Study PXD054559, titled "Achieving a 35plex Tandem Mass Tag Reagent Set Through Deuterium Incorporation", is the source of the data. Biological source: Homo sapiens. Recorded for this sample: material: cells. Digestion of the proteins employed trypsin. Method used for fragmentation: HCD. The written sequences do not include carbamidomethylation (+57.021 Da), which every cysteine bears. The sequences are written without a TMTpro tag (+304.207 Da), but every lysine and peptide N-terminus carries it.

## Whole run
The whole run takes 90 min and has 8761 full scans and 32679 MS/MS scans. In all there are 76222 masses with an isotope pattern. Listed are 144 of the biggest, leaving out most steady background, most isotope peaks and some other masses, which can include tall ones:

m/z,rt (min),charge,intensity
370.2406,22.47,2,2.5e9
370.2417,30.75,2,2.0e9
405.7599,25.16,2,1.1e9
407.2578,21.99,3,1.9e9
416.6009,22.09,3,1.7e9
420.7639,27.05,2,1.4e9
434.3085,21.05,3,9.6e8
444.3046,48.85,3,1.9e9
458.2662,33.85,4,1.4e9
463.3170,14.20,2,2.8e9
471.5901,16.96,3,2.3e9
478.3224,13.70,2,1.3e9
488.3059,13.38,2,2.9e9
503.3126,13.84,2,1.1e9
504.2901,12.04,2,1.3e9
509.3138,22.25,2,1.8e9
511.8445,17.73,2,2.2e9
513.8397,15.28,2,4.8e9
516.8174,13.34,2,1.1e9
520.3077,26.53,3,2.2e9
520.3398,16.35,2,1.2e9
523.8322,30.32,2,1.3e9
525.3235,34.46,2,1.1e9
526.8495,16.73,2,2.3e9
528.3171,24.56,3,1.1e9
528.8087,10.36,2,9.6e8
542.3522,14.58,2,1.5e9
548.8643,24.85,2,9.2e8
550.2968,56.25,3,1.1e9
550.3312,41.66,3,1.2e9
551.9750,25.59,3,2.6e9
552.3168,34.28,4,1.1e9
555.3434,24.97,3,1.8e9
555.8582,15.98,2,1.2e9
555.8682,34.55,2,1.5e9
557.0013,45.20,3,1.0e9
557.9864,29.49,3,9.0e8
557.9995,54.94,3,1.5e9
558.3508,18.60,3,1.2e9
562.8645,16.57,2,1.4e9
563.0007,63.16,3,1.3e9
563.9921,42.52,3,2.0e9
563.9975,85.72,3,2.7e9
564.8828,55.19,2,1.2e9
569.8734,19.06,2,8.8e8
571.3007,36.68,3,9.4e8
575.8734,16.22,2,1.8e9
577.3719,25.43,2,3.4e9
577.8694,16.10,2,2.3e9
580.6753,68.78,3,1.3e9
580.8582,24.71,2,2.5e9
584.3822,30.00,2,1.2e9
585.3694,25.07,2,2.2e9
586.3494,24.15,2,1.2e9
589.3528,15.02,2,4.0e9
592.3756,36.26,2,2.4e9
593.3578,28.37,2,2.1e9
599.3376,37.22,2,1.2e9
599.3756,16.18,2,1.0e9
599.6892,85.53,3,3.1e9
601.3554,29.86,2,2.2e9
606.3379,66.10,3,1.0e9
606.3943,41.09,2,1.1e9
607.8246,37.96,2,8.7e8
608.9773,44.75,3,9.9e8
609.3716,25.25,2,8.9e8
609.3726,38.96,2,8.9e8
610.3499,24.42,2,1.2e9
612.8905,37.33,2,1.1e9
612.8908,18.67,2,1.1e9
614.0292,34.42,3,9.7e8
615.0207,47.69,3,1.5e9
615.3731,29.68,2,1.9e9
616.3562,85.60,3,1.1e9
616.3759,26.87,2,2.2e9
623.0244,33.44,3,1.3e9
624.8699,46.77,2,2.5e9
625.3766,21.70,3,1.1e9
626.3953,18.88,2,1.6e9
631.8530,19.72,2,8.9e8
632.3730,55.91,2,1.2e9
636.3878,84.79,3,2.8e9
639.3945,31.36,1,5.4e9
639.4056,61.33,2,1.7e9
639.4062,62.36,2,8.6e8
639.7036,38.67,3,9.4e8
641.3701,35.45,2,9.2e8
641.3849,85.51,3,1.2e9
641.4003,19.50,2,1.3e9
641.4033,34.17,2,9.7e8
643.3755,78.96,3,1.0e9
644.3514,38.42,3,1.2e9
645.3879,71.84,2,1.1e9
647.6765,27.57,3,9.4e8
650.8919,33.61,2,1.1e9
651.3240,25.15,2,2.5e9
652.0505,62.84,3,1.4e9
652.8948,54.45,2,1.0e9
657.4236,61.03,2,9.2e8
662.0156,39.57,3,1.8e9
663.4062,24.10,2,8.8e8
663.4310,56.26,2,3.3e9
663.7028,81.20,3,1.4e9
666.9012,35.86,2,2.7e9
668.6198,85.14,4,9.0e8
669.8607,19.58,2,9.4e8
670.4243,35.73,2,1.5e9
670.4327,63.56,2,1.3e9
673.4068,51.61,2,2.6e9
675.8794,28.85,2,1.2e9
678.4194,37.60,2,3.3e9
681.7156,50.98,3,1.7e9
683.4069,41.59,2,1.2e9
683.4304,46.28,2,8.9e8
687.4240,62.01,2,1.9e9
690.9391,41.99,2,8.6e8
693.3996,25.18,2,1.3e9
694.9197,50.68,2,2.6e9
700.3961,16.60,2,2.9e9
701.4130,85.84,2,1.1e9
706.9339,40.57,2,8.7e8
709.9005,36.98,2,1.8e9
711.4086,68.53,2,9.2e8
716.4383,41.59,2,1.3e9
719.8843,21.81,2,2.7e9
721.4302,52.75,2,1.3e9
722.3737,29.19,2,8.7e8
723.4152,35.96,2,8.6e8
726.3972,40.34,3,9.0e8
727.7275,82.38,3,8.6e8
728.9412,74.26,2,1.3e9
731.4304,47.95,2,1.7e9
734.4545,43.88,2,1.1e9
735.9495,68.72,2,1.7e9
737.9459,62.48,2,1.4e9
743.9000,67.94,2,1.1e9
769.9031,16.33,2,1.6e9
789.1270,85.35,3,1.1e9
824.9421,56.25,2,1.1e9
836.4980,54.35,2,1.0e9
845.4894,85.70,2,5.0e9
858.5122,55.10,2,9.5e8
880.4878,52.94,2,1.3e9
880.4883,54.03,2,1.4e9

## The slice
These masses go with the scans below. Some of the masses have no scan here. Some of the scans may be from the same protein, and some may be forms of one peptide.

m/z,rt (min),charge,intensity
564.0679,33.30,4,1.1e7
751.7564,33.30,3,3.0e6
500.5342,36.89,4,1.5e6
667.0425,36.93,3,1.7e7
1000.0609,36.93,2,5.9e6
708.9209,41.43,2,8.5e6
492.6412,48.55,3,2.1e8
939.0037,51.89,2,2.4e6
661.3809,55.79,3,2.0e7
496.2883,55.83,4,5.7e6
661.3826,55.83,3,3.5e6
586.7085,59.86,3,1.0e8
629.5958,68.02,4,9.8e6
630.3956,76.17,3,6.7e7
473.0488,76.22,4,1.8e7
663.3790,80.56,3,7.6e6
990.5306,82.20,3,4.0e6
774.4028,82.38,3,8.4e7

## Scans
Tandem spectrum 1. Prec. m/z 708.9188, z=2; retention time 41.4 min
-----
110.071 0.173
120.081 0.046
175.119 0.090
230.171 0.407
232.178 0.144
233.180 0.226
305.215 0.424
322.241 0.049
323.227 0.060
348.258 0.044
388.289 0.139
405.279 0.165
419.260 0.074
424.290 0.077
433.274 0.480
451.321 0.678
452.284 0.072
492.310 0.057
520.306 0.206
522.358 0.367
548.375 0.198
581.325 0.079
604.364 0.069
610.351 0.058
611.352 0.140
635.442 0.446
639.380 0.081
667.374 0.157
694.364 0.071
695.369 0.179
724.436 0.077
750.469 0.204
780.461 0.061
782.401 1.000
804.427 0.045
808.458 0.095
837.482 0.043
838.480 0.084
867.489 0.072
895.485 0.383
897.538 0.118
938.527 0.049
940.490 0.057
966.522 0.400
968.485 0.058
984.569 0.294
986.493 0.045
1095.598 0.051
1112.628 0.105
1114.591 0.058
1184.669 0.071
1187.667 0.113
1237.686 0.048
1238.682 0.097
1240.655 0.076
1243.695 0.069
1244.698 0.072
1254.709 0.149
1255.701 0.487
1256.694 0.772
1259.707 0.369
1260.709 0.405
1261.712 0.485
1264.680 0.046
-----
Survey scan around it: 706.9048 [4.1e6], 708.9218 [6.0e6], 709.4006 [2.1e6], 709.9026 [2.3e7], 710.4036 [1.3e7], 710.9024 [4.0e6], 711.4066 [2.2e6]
Leading candidate: QSFDLAK
How sure: very strong
From: Sister chromatid cohesion protein PDS5 homolog A (PDS5A, Q29RF7)
Ions assigned: F immonium (120.08); intact tag (305.22); a(1) (405.28); b(1) (433.27); y(1) (451.32); a(2) (492.31); b(2) (520.31); y(2) (522.36); y(3) (635.44); a(3) (639.38); b(3) (667.37); y(4) (750.47); b(4) (782.40); a(5) (867.49); b(5) (895.49); y(5) (897.54); a(6) (938.53); b(6) (966.52); y(6) (984.57)

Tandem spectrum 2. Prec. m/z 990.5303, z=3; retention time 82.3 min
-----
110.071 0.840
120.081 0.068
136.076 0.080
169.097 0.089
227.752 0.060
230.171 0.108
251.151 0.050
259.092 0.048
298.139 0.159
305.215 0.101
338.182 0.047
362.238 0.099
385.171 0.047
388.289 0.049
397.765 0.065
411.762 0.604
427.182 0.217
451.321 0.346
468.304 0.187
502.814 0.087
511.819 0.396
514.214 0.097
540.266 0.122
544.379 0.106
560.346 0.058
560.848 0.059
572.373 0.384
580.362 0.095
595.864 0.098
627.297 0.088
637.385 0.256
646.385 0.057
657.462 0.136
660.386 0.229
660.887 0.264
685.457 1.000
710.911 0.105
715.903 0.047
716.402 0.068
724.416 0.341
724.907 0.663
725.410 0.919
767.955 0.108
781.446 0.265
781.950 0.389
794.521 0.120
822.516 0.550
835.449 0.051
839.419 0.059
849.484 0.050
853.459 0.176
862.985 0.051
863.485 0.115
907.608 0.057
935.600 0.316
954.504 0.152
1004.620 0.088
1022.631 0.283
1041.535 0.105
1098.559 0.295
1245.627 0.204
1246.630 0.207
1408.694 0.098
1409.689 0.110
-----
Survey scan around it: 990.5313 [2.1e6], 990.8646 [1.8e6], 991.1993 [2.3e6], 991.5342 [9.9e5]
Leading candidate: GPLLHISPAEELYFGSTESGEK
How sure: very strong
From: Motile sperm domain-containing protein 2 (MOSPD2, Q8NHP6)
Ions assigned: H immonium (110.07); F immonium (120.08); Y immonium (136.08); internal-PA (169.10); internal-LH (251.15); internal-EE (259.09); internal-PAE (298.14); intact tag (305.22); internal-HIS (338.18); b(1) (362.24); internal-SPAE (385.17); b(5)++ (411.76); internal-PAEE (427.18); y(1) (451.32); b(6)++ (468.30); b(7)-H2O++ (502.81); b(7)++ (511.82); internal-PAEEL (540.27); a(3) (544.38); b(8)++ (560.35); b(8)++ M+1 (560.85); b(3) (572.37); y(2) (580.36); b(9)++ (595.86); y(3) (637.39); a(4) (657.46); b(10)++ (660.39); b(10)++ M+1 (660.89); b(4) (685.46); b(11)-H2O++ (715.90); b(11)-H2O++ M+1 (716.40); y(4) (724.42); b(11)++ (724.91); b(11)++ M+1 (725.41); b(12)++ (781.45); b(12)++ M+1 (781.95); a(5) (794.52); b(5) (822.52); y(5)-H2O (835.45); y(5) (853.46); b(13)++ (862.99); a(6) (907.61); b(6) (935.60); y(6) (954.50); b(7)-H2O (1004.62); b(7) (1022.63); y(7) (1041.54); y(8) (1098.56); y(9) (1245.63); y(9) M+1 (1246.63); y(10) (1408.69); y(10) M+1 (1409.69)

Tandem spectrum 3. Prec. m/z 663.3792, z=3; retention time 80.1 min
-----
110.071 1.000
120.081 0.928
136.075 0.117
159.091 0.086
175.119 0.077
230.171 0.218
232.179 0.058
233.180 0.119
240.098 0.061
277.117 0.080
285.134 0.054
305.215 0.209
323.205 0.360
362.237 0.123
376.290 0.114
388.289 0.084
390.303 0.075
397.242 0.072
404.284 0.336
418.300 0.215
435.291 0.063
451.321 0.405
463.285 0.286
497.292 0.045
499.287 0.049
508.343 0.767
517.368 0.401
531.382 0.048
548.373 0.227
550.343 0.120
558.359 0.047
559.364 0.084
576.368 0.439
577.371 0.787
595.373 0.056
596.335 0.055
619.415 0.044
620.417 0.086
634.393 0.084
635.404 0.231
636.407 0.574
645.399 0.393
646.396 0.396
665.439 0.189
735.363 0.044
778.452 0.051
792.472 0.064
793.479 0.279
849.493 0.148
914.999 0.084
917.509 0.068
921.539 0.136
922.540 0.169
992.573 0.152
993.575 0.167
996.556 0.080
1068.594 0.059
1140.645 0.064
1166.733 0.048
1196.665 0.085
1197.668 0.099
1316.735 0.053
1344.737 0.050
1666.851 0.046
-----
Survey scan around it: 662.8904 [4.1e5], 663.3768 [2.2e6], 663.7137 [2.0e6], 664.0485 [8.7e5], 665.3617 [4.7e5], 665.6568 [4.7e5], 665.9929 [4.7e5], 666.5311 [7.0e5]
Leading candidate: VLFEQAFGFHGK
How sure: very strong
From: REST corepressor 2 (RCOR2, Q8IZ40)
Ions assigned: H immonium (110.07); F immonium (120.08); internal-FE (277.12); internal-FH (285.13); intact tag (305.22); y(3)++ (323.21); a(1) (376.29); b(1) (404.28); y(1) (451.32); y(2) (508.34); b(2) (517.37); y(3) (645.40); y(4) (792.47); b(4) (793.48); y(5) (849.49); b(5) (921.54); b(6) (992.57); b(6) M+1 (993.58); y(6) (996.56); b(8) (1196.67); b(8) M+1 (1197.67)

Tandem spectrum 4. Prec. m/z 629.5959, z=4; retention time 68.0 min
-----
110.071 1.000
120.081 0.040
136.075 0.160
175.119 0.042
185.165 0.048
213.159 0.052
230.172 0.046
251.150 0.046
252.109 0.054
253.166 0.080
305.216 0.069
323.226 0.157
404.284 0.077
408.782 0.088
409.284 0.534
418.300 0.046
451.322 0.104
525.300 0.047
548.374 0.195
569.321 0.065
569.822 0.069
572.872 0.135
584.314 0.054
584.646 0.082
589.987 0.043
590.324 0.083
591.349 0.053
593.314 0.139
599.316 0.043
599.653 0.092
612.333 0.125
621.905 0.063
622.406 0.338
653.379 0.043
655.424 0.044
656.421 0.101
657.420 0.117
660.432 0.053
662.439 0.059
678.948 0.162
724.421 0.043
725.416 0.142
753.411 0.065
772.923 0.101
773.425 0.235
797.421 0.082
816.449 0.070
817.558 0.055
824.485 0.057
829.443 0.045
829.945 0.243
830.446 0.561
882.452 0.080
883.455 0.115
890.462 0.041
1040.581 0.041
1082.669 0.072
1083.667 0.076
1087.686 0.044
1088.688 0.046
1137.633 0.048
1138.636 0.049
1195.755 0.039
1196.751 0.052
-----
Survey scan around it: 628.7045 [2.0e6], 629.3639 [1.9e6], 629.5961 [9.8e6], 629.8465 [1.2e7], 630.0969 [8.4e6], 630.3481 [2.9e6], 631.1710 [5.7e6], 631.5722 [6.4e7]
Leading candidate: LDGYELPSSLPPHLVPPSHR
How sure: strong
From: EH domain-containing protein 4 (EHD4, Q9H223)
Ions assigned: H immonium (110.07); Y immonium (136.08); y(1) (175.12); intact tag (305.22); b(1) (418.30); y(5) (593.31); a(4) (725.42); b(4) (753.41); b(5) (882.45)

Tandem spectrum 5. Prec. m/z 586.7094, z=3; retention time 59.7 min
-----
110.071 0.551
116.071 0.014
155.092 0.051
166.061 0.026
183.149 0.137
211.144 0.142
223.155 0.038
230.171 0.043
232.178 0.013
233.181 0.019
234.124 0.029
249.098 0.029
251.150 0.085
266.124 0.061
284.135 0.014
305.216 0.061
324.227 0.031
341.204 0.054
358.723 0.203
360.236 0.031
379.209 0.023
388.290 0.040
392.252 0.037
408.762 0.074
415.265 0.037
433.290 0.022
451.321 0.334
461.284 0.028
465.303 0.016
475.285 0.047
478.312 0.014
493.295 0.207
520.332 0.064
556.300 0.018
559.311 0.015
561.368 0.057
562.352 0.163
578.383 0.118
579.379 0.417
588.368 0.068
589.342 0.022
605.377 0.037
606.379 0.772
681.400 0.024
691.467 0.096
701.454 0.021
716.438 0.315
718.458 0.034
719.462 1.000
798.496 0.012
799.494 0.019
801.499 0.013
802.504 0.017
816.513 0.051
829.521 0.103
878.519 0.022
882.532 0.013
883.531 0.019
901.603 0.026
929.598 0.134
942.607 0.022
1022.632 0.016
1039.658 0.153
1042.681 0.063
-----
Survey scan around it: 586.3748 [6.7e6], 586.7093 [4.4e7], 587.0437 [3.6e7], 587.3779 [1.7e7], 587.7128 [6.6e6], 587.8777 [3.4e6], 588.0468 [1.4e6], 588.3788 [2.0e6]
Leading candidate: STLIPILHQK
How sure: very strong
From: Sister chromatid cohesion protein PDS5 homolog A (PDS5A, Q29RF7)
Ions assigned: H immonium (110.07); internal-IP-CO (183.15); internal-IP (211.14); internal-LH-CO (223.16); internal-LH (251.15); internal-HQ (266.12); intact tag (305.22); internal-LIP (324.23); y(3)++ (358.72); internal-LHQ (379.21); y(4)++ (415.27); y(1) (451.32); internal-PILH (461.28); a(2) (465.30); b(2)-H2O (475.29); b(2) (493.30); y(6)++ (520.33); y(2)-H2O (561.37); y(2)-NH3 (562.35); a(3) (578.38); y(2) (579.38); b(3)-H2O (588.37); internal-PILHQ (589.34); b(3) (606.38); a(4) (691.47); b(4)-H2O (701.45); y(3) (716.44); b(4) (719.46); b(5) (816.51); y(4) (829.52); a(6) (901.60); b(6) (929.60); y(5) (942.61); y(6)-NH3 (1022.63); y(6) (1039.66); b(7) (1042.68)

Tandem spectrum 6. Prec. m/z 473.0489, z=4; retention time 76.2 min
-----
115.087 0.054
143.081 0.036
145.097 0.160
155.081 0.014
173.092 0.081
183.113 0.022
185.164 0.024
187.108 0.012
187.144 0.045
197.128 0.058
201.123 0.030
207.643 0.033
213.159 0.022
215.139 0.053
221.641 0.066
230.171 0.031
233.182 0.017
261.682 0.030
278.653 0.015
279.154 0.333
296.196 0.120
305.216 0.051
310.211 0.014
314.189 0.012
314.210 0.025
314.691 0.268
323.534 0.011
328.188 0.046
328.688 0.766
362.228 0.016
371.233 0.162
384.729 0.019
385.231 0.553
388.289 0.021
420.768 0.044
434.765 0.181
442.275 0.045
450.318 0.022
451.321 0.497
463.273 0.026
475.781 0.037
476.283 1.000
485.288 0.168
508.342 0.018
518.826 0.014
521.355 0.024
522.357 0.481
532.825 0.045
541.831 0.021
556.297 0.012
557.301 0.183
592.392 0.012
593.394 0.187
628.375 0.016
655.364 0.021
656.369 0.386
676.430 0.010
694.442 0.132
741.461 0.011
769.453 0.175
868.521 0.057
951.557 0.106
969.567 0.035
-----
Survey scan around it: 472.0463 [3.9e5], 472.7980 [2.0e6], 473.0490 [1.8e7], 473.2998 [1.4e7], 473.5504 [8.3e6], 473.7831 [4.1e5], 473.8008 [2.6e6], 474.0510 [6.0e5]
Leading candidate: HDVIVTIITAAK
How sure: very strong
From: Sister chromatid cohesion protein PDS5 homolog A (PDS5A, Q29RF7)
Ions assigned: internal-AA-CO (115.09); internal-AA (143.08); internal-TA-CO (145.10); internal-TA-H2O (155.08); internal-TA (173.09); internal-VT-H2O (183.11); internal-VI-CO (185.16); internal-TI-CO (187.14); internal-TI-H2O (197.13); internal-VT (201.12); internal-VI (213.16); internal-TI (215.14); b(1)++ (221.64); y(2)++ (261.68); b(2)++ (279.15); internal-IVT-H2O (296.20); intact tag (305.22); internal-IVT (314.21); internal-DVI (328.19); b(3)++ (328.69); b(4)++ (385.23); b(5)++ (434.77); b(1) (442.28); y(1) (451.32); b(6)-H2O++ (476.28); b(6)++ (485.29); y(2) (522.36); b(7)-H2O++ (532.83); b(7)++ (541.83); b(2) (557.30); y(3) (593.39); a(3) (628.38); b(3) (656.37); y(4)-H2O (676.43); y(4) (694.44); a(4) (741.46); b(4) (769.45); b(5) (868.52); b(6)-H2O (951.56); b(6) (969.57)

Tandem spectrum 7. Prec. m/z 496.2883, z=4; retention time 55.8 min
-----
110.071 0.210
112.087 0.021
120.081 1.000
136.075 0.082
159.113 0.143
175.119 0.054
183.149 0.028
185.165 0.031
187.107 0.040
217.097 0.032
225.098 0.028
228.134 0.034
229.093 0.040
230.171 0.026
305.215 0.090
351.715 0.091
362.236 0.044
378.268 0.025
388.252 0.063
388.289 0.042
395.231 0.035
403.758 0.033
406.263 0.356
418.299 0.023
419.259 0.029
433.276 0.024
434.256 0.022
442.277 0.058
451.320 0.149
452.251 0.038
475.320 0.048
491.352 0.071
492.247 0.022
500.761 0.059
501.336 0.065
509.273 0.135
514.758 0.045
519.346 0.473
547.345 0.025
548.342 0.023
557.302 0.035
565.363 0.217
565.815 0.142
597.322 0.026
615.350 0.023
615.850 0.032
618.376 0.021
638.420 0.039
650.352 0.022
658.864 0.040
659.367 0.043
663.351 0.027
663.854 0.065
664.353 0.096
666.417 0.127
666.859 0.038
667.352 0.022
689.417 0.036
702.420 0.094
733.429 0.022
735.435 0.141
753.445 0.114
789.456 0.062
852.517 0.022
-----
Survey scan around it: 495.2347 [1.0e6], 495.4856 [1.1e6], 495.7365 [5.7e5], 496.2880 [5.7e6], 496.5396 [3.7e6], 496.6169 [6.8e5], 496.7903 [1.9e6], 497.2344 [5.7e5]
Leading candidate: TLFSVINNSHNK
How sure: very strong
From: Sister chromatid cohesion protein PDS5 homolog A (PDS5A, Q29RF7)
Ions assigned: H immonium (110.07); F immonium (120.08); internal-SV-CO (159.11); internal-SV (187.11); internal-SH (225.10); internal-IN (228.13); internal-NN (229.09); intact tag (305.22); y(3)++ (351.72); a(1) (378.27); y(4)++ (395.23); b(1) (406.26); y(1) (451.32); y(5)++ (452.25); a(2) (491.35); y(6)-NH3++ (500.76); b(2)-H2O (501.34); y(6)++ (509.27); b(2) (519.35); y(2)-NH3 (548.34); y(7)-NH3++ (557.30); y(2) (565.36); y(7)++ (565.82); y(8)++ (615.35); y(8)++ M+1 (615.85); a(3) (638.42); y(9)-NH3++ (650.35); y(9)++ (658.86); y(9)++ M+1 (659.37); b(3) (666.42); y(3) (702.42); b(4)-H2O (735.44); b(4) (753.45); y(4) (789.46); b(5) (852.52)

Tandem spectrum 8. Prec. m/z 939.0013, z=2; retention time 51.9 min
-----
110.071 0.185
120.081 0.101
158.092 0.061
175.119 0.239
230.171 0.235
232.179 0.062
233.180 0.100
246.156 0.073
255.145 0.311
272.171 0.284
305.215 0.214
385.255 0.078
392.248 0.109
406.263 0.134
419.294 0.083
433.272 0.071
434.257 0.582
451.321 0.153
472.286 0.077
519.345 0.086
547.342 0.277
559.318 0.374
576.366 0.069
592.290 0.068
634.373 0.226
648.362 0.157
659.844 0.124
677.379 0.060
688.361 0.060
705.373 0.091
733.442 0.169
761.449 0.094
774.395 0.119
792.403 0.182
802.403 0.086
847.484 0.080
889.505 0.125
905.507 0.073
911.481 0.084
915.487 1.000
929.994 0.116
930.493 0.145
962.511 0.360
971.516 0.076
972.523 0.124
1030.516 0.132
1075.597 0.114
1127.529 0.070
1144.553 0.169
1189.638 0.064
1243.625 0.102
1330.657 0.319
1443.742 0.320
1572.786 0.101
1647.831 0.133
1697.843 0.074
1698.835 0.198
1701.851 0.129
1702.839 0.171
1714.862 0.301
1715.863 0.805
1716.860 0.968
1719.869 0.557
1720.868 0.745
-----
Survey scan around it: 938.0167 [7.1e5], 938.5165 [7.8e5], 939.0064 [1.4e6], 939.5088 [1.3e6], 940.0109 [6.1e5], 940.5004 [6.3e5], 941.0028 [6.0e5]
Leading candidate: EISVNDLNESSIPR
How sure: very strong
From: Motile sperm domain-containing protein 2 (MOSPD2, Q8NHP6)
Ions assigned: y(1)-NH3 (158.09); y(1) (175.12); y(2)-NH3 (255.15); y(2) (272.17); intact tag (305.22); y(3) (385.26); a(1) (406.26); b(1) (434.26); y(4) (472.29); a(2) (519.35); b(2) (547.34); y(5) (559.32); b(3) (634.37); y(6) (688.36); b(4) (733.44); y(7) (802.40); b(5) (847.48); y(8) (915.49); precursor-H2O++ (929.99); precursor-NH3++ (930.49); b(6) (962.51); y(9) (1030.52); b(7) (1075.60); y(10)-NH3 (1127.53); y(10) (1144.55); b(8) (1189.64); y(11) (1243.63); y(12) (1330.66); y(13) (1443.74)

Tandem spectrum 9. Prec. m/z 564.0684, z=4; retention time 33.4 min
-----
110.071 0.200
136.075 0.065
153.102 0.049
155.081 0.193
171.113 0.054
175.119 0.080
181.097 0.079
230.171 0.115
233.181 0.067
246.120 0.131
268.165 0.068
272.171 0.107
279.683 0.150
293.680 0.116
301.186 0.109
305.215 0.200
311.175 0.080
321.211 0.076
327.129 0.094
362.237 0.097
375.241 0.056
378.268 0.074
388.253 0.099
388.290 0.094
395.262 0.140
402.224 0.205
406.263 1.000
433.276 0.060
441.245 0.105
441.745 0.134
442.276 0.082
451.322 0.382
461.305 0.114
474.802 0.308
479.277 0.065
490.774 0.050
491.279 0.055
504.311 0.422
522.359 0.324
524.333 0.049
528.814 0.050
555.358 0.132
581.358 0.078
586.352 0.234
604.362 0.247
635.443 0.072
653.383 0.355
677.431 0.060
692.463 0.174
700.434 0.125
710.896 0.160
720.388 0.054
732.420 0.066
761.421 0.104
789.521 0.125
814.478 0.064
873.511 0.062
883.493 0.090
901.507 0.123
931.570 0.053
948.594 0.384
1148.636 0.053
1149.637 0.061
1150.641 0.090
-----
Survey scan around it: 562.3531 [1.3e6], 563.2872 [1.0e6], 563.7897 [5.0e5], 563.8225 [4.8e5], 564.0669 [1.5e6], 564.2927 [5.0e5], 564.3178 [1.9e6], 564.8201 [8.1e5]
Leading candidate: TPTQTN(deam)GSNVPFKPR
How sure: strong
From: General transcription factor II-I (GTF2I, P78347)
Ions assigned: y(1) (175.12); y(2) (272.17); intact tag (305.22); a(1) (378.27); b(1) (406.26); y(5)++ (474.80); y(6)++ (524.33); y(7)++ (581.36); b(3)-H2O (586.35); b(3) (604.36); y(9)++ (653.38); internal-PFK (677.43); y(10)++ (710.90); b(4) (732.42); y(11)++ (761.42); y(5)-NH3 (931.57); y(5) (948.59)

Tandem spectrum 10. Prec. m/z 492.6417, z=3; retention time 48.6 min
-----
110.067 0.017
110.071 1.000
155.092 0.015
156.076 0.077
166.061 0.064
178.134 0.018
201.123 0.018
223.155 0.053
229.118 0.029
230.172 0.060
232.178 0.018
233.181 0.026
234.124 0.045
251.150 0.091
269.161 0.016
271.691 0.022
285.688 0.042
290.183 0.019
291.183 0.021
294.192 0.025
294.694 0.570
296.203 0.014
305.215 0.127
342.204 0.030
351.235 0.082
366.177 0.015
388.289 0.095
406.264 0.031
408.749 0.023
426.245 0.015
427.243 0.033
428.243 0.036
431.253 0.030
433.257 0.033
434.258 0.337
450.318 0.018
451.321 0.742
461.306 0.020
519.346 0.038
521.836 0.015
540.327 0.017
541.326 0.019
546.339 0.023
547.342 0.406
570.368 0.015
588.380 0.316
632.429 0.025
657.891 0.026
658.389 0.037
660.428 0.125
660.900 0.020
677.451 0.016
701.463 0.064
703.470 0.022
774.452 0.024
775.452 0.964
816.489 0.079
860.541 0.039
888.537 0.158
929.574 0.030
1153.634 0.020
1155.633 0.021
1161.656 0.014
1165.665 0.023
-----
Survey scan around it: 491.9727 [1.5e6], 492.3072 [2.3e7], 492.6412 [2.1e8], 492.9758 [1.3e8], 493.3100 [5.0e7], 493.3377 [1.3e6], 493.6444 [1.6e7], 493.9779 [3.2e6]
Leading candidate: ELLDLHK
How sure: very strong
From: Sister chromatid cohesion protein PDS5 homolog A (PDS5A, Q29RF7)
Ions assigned: H immonium (110.07); internal-LD-CO (201.12); internal-LH-CO (223.16); internal-LD (229.12); internal-LH (251.15); y(2)++ (294.69); intact tag (305.22); internal-LLD (342.20); y(3)++ (351.24); internal-DLH (366.18); a(1) (406.26); y(4)++ (408.75); b(1) (434.26); y(1) (451.32); a(2) (519.35); y(6)++ (521.84); b(2) (547.34); y(2)-H2O (570.37); y(2) (588.38); a(3) (632.43); b(3) (660.43); y(3) (701.46); b(4) (775.45); y(4) (816.49); a(5) (860.54); b(5) (888.54); y(5) (929.57)

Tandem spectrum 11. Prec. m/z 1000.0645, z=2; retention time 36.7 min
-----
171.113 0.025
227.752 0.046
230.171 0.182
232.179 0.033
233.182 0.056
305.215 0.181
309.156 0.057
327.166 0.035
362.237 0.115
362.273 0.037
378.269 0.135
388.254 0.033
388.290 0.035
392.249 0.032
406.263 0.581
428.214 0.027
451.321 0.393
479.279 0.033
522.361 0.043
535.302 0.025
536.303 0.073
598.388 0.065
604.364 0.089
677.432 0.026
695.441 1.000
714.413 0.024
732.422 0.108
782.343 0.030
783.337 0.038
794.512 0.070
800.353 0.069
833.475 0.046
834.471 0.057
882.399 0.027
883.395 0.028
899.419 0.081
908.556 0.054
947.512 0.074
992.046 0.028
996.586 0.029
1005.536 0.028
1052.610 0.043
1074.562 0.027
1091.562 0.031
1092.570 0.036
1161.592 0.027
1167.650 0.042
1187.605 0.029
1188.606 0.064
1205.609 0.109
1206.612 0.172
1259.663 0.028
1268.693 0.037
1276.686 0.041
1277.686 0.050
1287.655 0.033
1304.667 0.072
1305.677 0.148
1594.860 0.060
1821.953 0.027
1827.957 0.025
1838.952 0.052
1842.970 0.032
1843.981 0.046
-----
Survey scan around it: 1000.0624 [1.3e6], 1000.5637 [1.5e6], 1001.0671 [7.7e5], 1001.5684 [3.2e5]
Against scan 9, this peptide measures about 254.13 Da lighter. Shared peaks include scan 9's b(1), b(3) and b(4).
Leading candidate: TPTQTNGSNVPFK
How sure: very strong
From: General transcription factor II-I (GTF2I, P78347)
Ions assigned: intact tag (305.22); internal-PTQ-H2O (309.16); internal-PTQ (327.17); a(1) (378.27); b(1) (406.26); internal-PTQT (428.21); y(1) (451.32); y(2) (598.39); b(3) (604.36); y(3)-H2O (677.43); y(3) (695.44); b(4)-H2O (714.41); b(4) (732.42); y(4) (794.51); b(5) (833.48); y(5) (908.56); b(6) (947.51); y(7) (1052.61); b(8) (1091.56); b(8) M+1 (1092.57); b(9)-H2O (1187.61); b(9) (1205.61); a(10) (1276.69); a(10) M+1 (1277.69); b(10)-NH3 (1287.66); b(10) (1304.67)

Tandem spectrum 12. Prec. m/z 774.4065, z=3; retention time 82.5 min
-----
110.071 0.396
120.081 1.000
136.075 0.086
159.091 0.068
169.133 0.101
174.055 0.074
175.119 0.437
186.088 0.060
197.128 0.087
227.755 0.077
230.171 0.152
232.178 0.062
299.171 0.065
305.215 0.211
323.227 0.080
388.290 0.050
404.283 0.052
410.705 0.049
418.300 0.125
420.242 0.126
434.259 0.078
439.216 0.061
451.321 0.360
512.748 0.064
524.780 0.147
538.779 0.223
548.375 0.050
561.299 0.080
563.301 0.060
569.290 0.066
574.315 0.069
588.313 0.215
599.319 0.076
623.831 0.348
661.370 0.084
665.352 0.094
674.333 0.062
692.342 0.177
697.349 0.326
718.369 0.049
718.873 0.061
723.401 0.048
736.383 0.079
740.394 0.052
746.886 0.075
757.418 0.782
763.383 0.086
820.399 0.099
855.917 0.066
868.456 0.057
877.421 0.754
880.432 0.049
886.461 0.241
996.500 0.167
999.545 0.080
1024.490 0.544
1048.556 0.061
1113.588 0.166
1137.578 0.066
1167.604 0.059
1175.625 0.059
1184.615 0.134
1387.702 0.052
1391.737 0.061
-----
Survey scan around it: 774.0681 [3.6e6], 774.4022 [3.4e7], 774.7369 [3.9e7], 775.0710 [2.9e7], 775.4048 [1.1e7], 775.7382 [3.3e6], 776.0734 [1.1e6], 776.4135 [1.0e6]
Leading candidate: EEEAGGFIANLEPVSLADR
How sure: very strong
From: Exosome complex component RRP4 (EXOSC2, Q13868)
Ions assigned: F immonium (120.08); internal-PV-CO (169.13); y(1) (175.12); internal-AN (186.09); internal-PV (197.13); internal-IAN (299.17); intact tag (305.22); b(1) (434.26); y(5) (561.30); b(2) (563.30); b(3)-H2O (674.33); b(3) (692.34); y(7)-NH3 (740.39); y(7) (757.42); b(4) (763.38); b(5) (820.40); y(8)-H2O (868.46); b(6) (877.42); y(8) (886.46); a(7) (996.50); y(9) (999.55); b(7) (1024.49); y(10) (1113.59); b(8) (1137.58); y(11)-NH3 (1167.60); y(11) (1184.62)

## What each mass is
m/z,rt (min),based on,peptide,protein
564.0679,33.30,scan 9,TPTQTN(deam)GSNVPFKPR,GTF2I
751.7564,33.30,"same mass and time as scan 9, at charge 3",TPTQTN(deam)GSNVPFKPR,GTF2I
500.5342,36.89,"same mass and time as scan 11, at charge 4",TPTQTNGSNVPFK,GTF2I
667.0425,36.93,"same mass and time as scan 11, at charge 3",TPTQTNGSNVPFK,GTF2I
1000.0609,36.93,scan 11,TPTQTNGSNVPFK,GTF2I
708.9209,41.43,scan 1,QSFDLAK,PDS5A
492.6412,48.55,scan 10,ELLDLHK,PDS5A
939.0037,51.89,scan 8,EISVNDLNESSIPR,MOSPD2
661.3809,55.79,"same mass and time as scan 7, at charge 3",TLFSVINNSHNK,PDS5A
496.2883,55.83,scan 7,TLFSVINNSHNK,PDS5A
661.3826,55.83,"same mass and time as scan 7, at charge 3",TLFSVINNSHNK,PDS5A
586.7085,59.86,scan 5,STLIPILHQK,PDS5A
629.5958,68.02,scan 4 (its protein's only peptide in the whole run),LDGYELPSSLPPHLVPPSHR,EHD4 (rests on one peptide)
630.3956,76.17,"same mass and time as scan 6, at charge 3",HDVIVTIITAAK,PDS5A
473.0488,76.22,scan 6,HDVIVTIITAAK,PDS5A
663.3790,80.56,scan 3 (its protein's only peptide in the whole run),VLFEQAFGFHGK,RCOR2 (rests on one peptide)
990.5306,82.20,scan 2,GPLLHISPAEELYFGSTESGEK,MOSPD2
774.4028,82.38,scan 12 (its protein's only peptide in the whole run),EEEAGGFIANLEPVSLADR,EXOSC2 (rests on one peptide)

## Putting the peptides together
- Scans 1, 5, 6, 7 and 10: 5 peptides of Sister chromatid cohesion protein PDS5 homolog A (PDS5A, Q29RF7). These scans cover residues 170-181, 223-229, 378-389, 518-524 and 718-727 of its 1337 residues.
- Scans 2 and 8: 2 peptides of Motile sperm domain-containing protein 2 (MOSPD2, Q8NHP6). These scans cover residues 74-87 and 325-346 of its 518 residues.
- Scans 9 and 11: 2 peptides of General transcription factor II-I (GTF2I, P78347). These scans cover residues 703-717 of its 998 residues.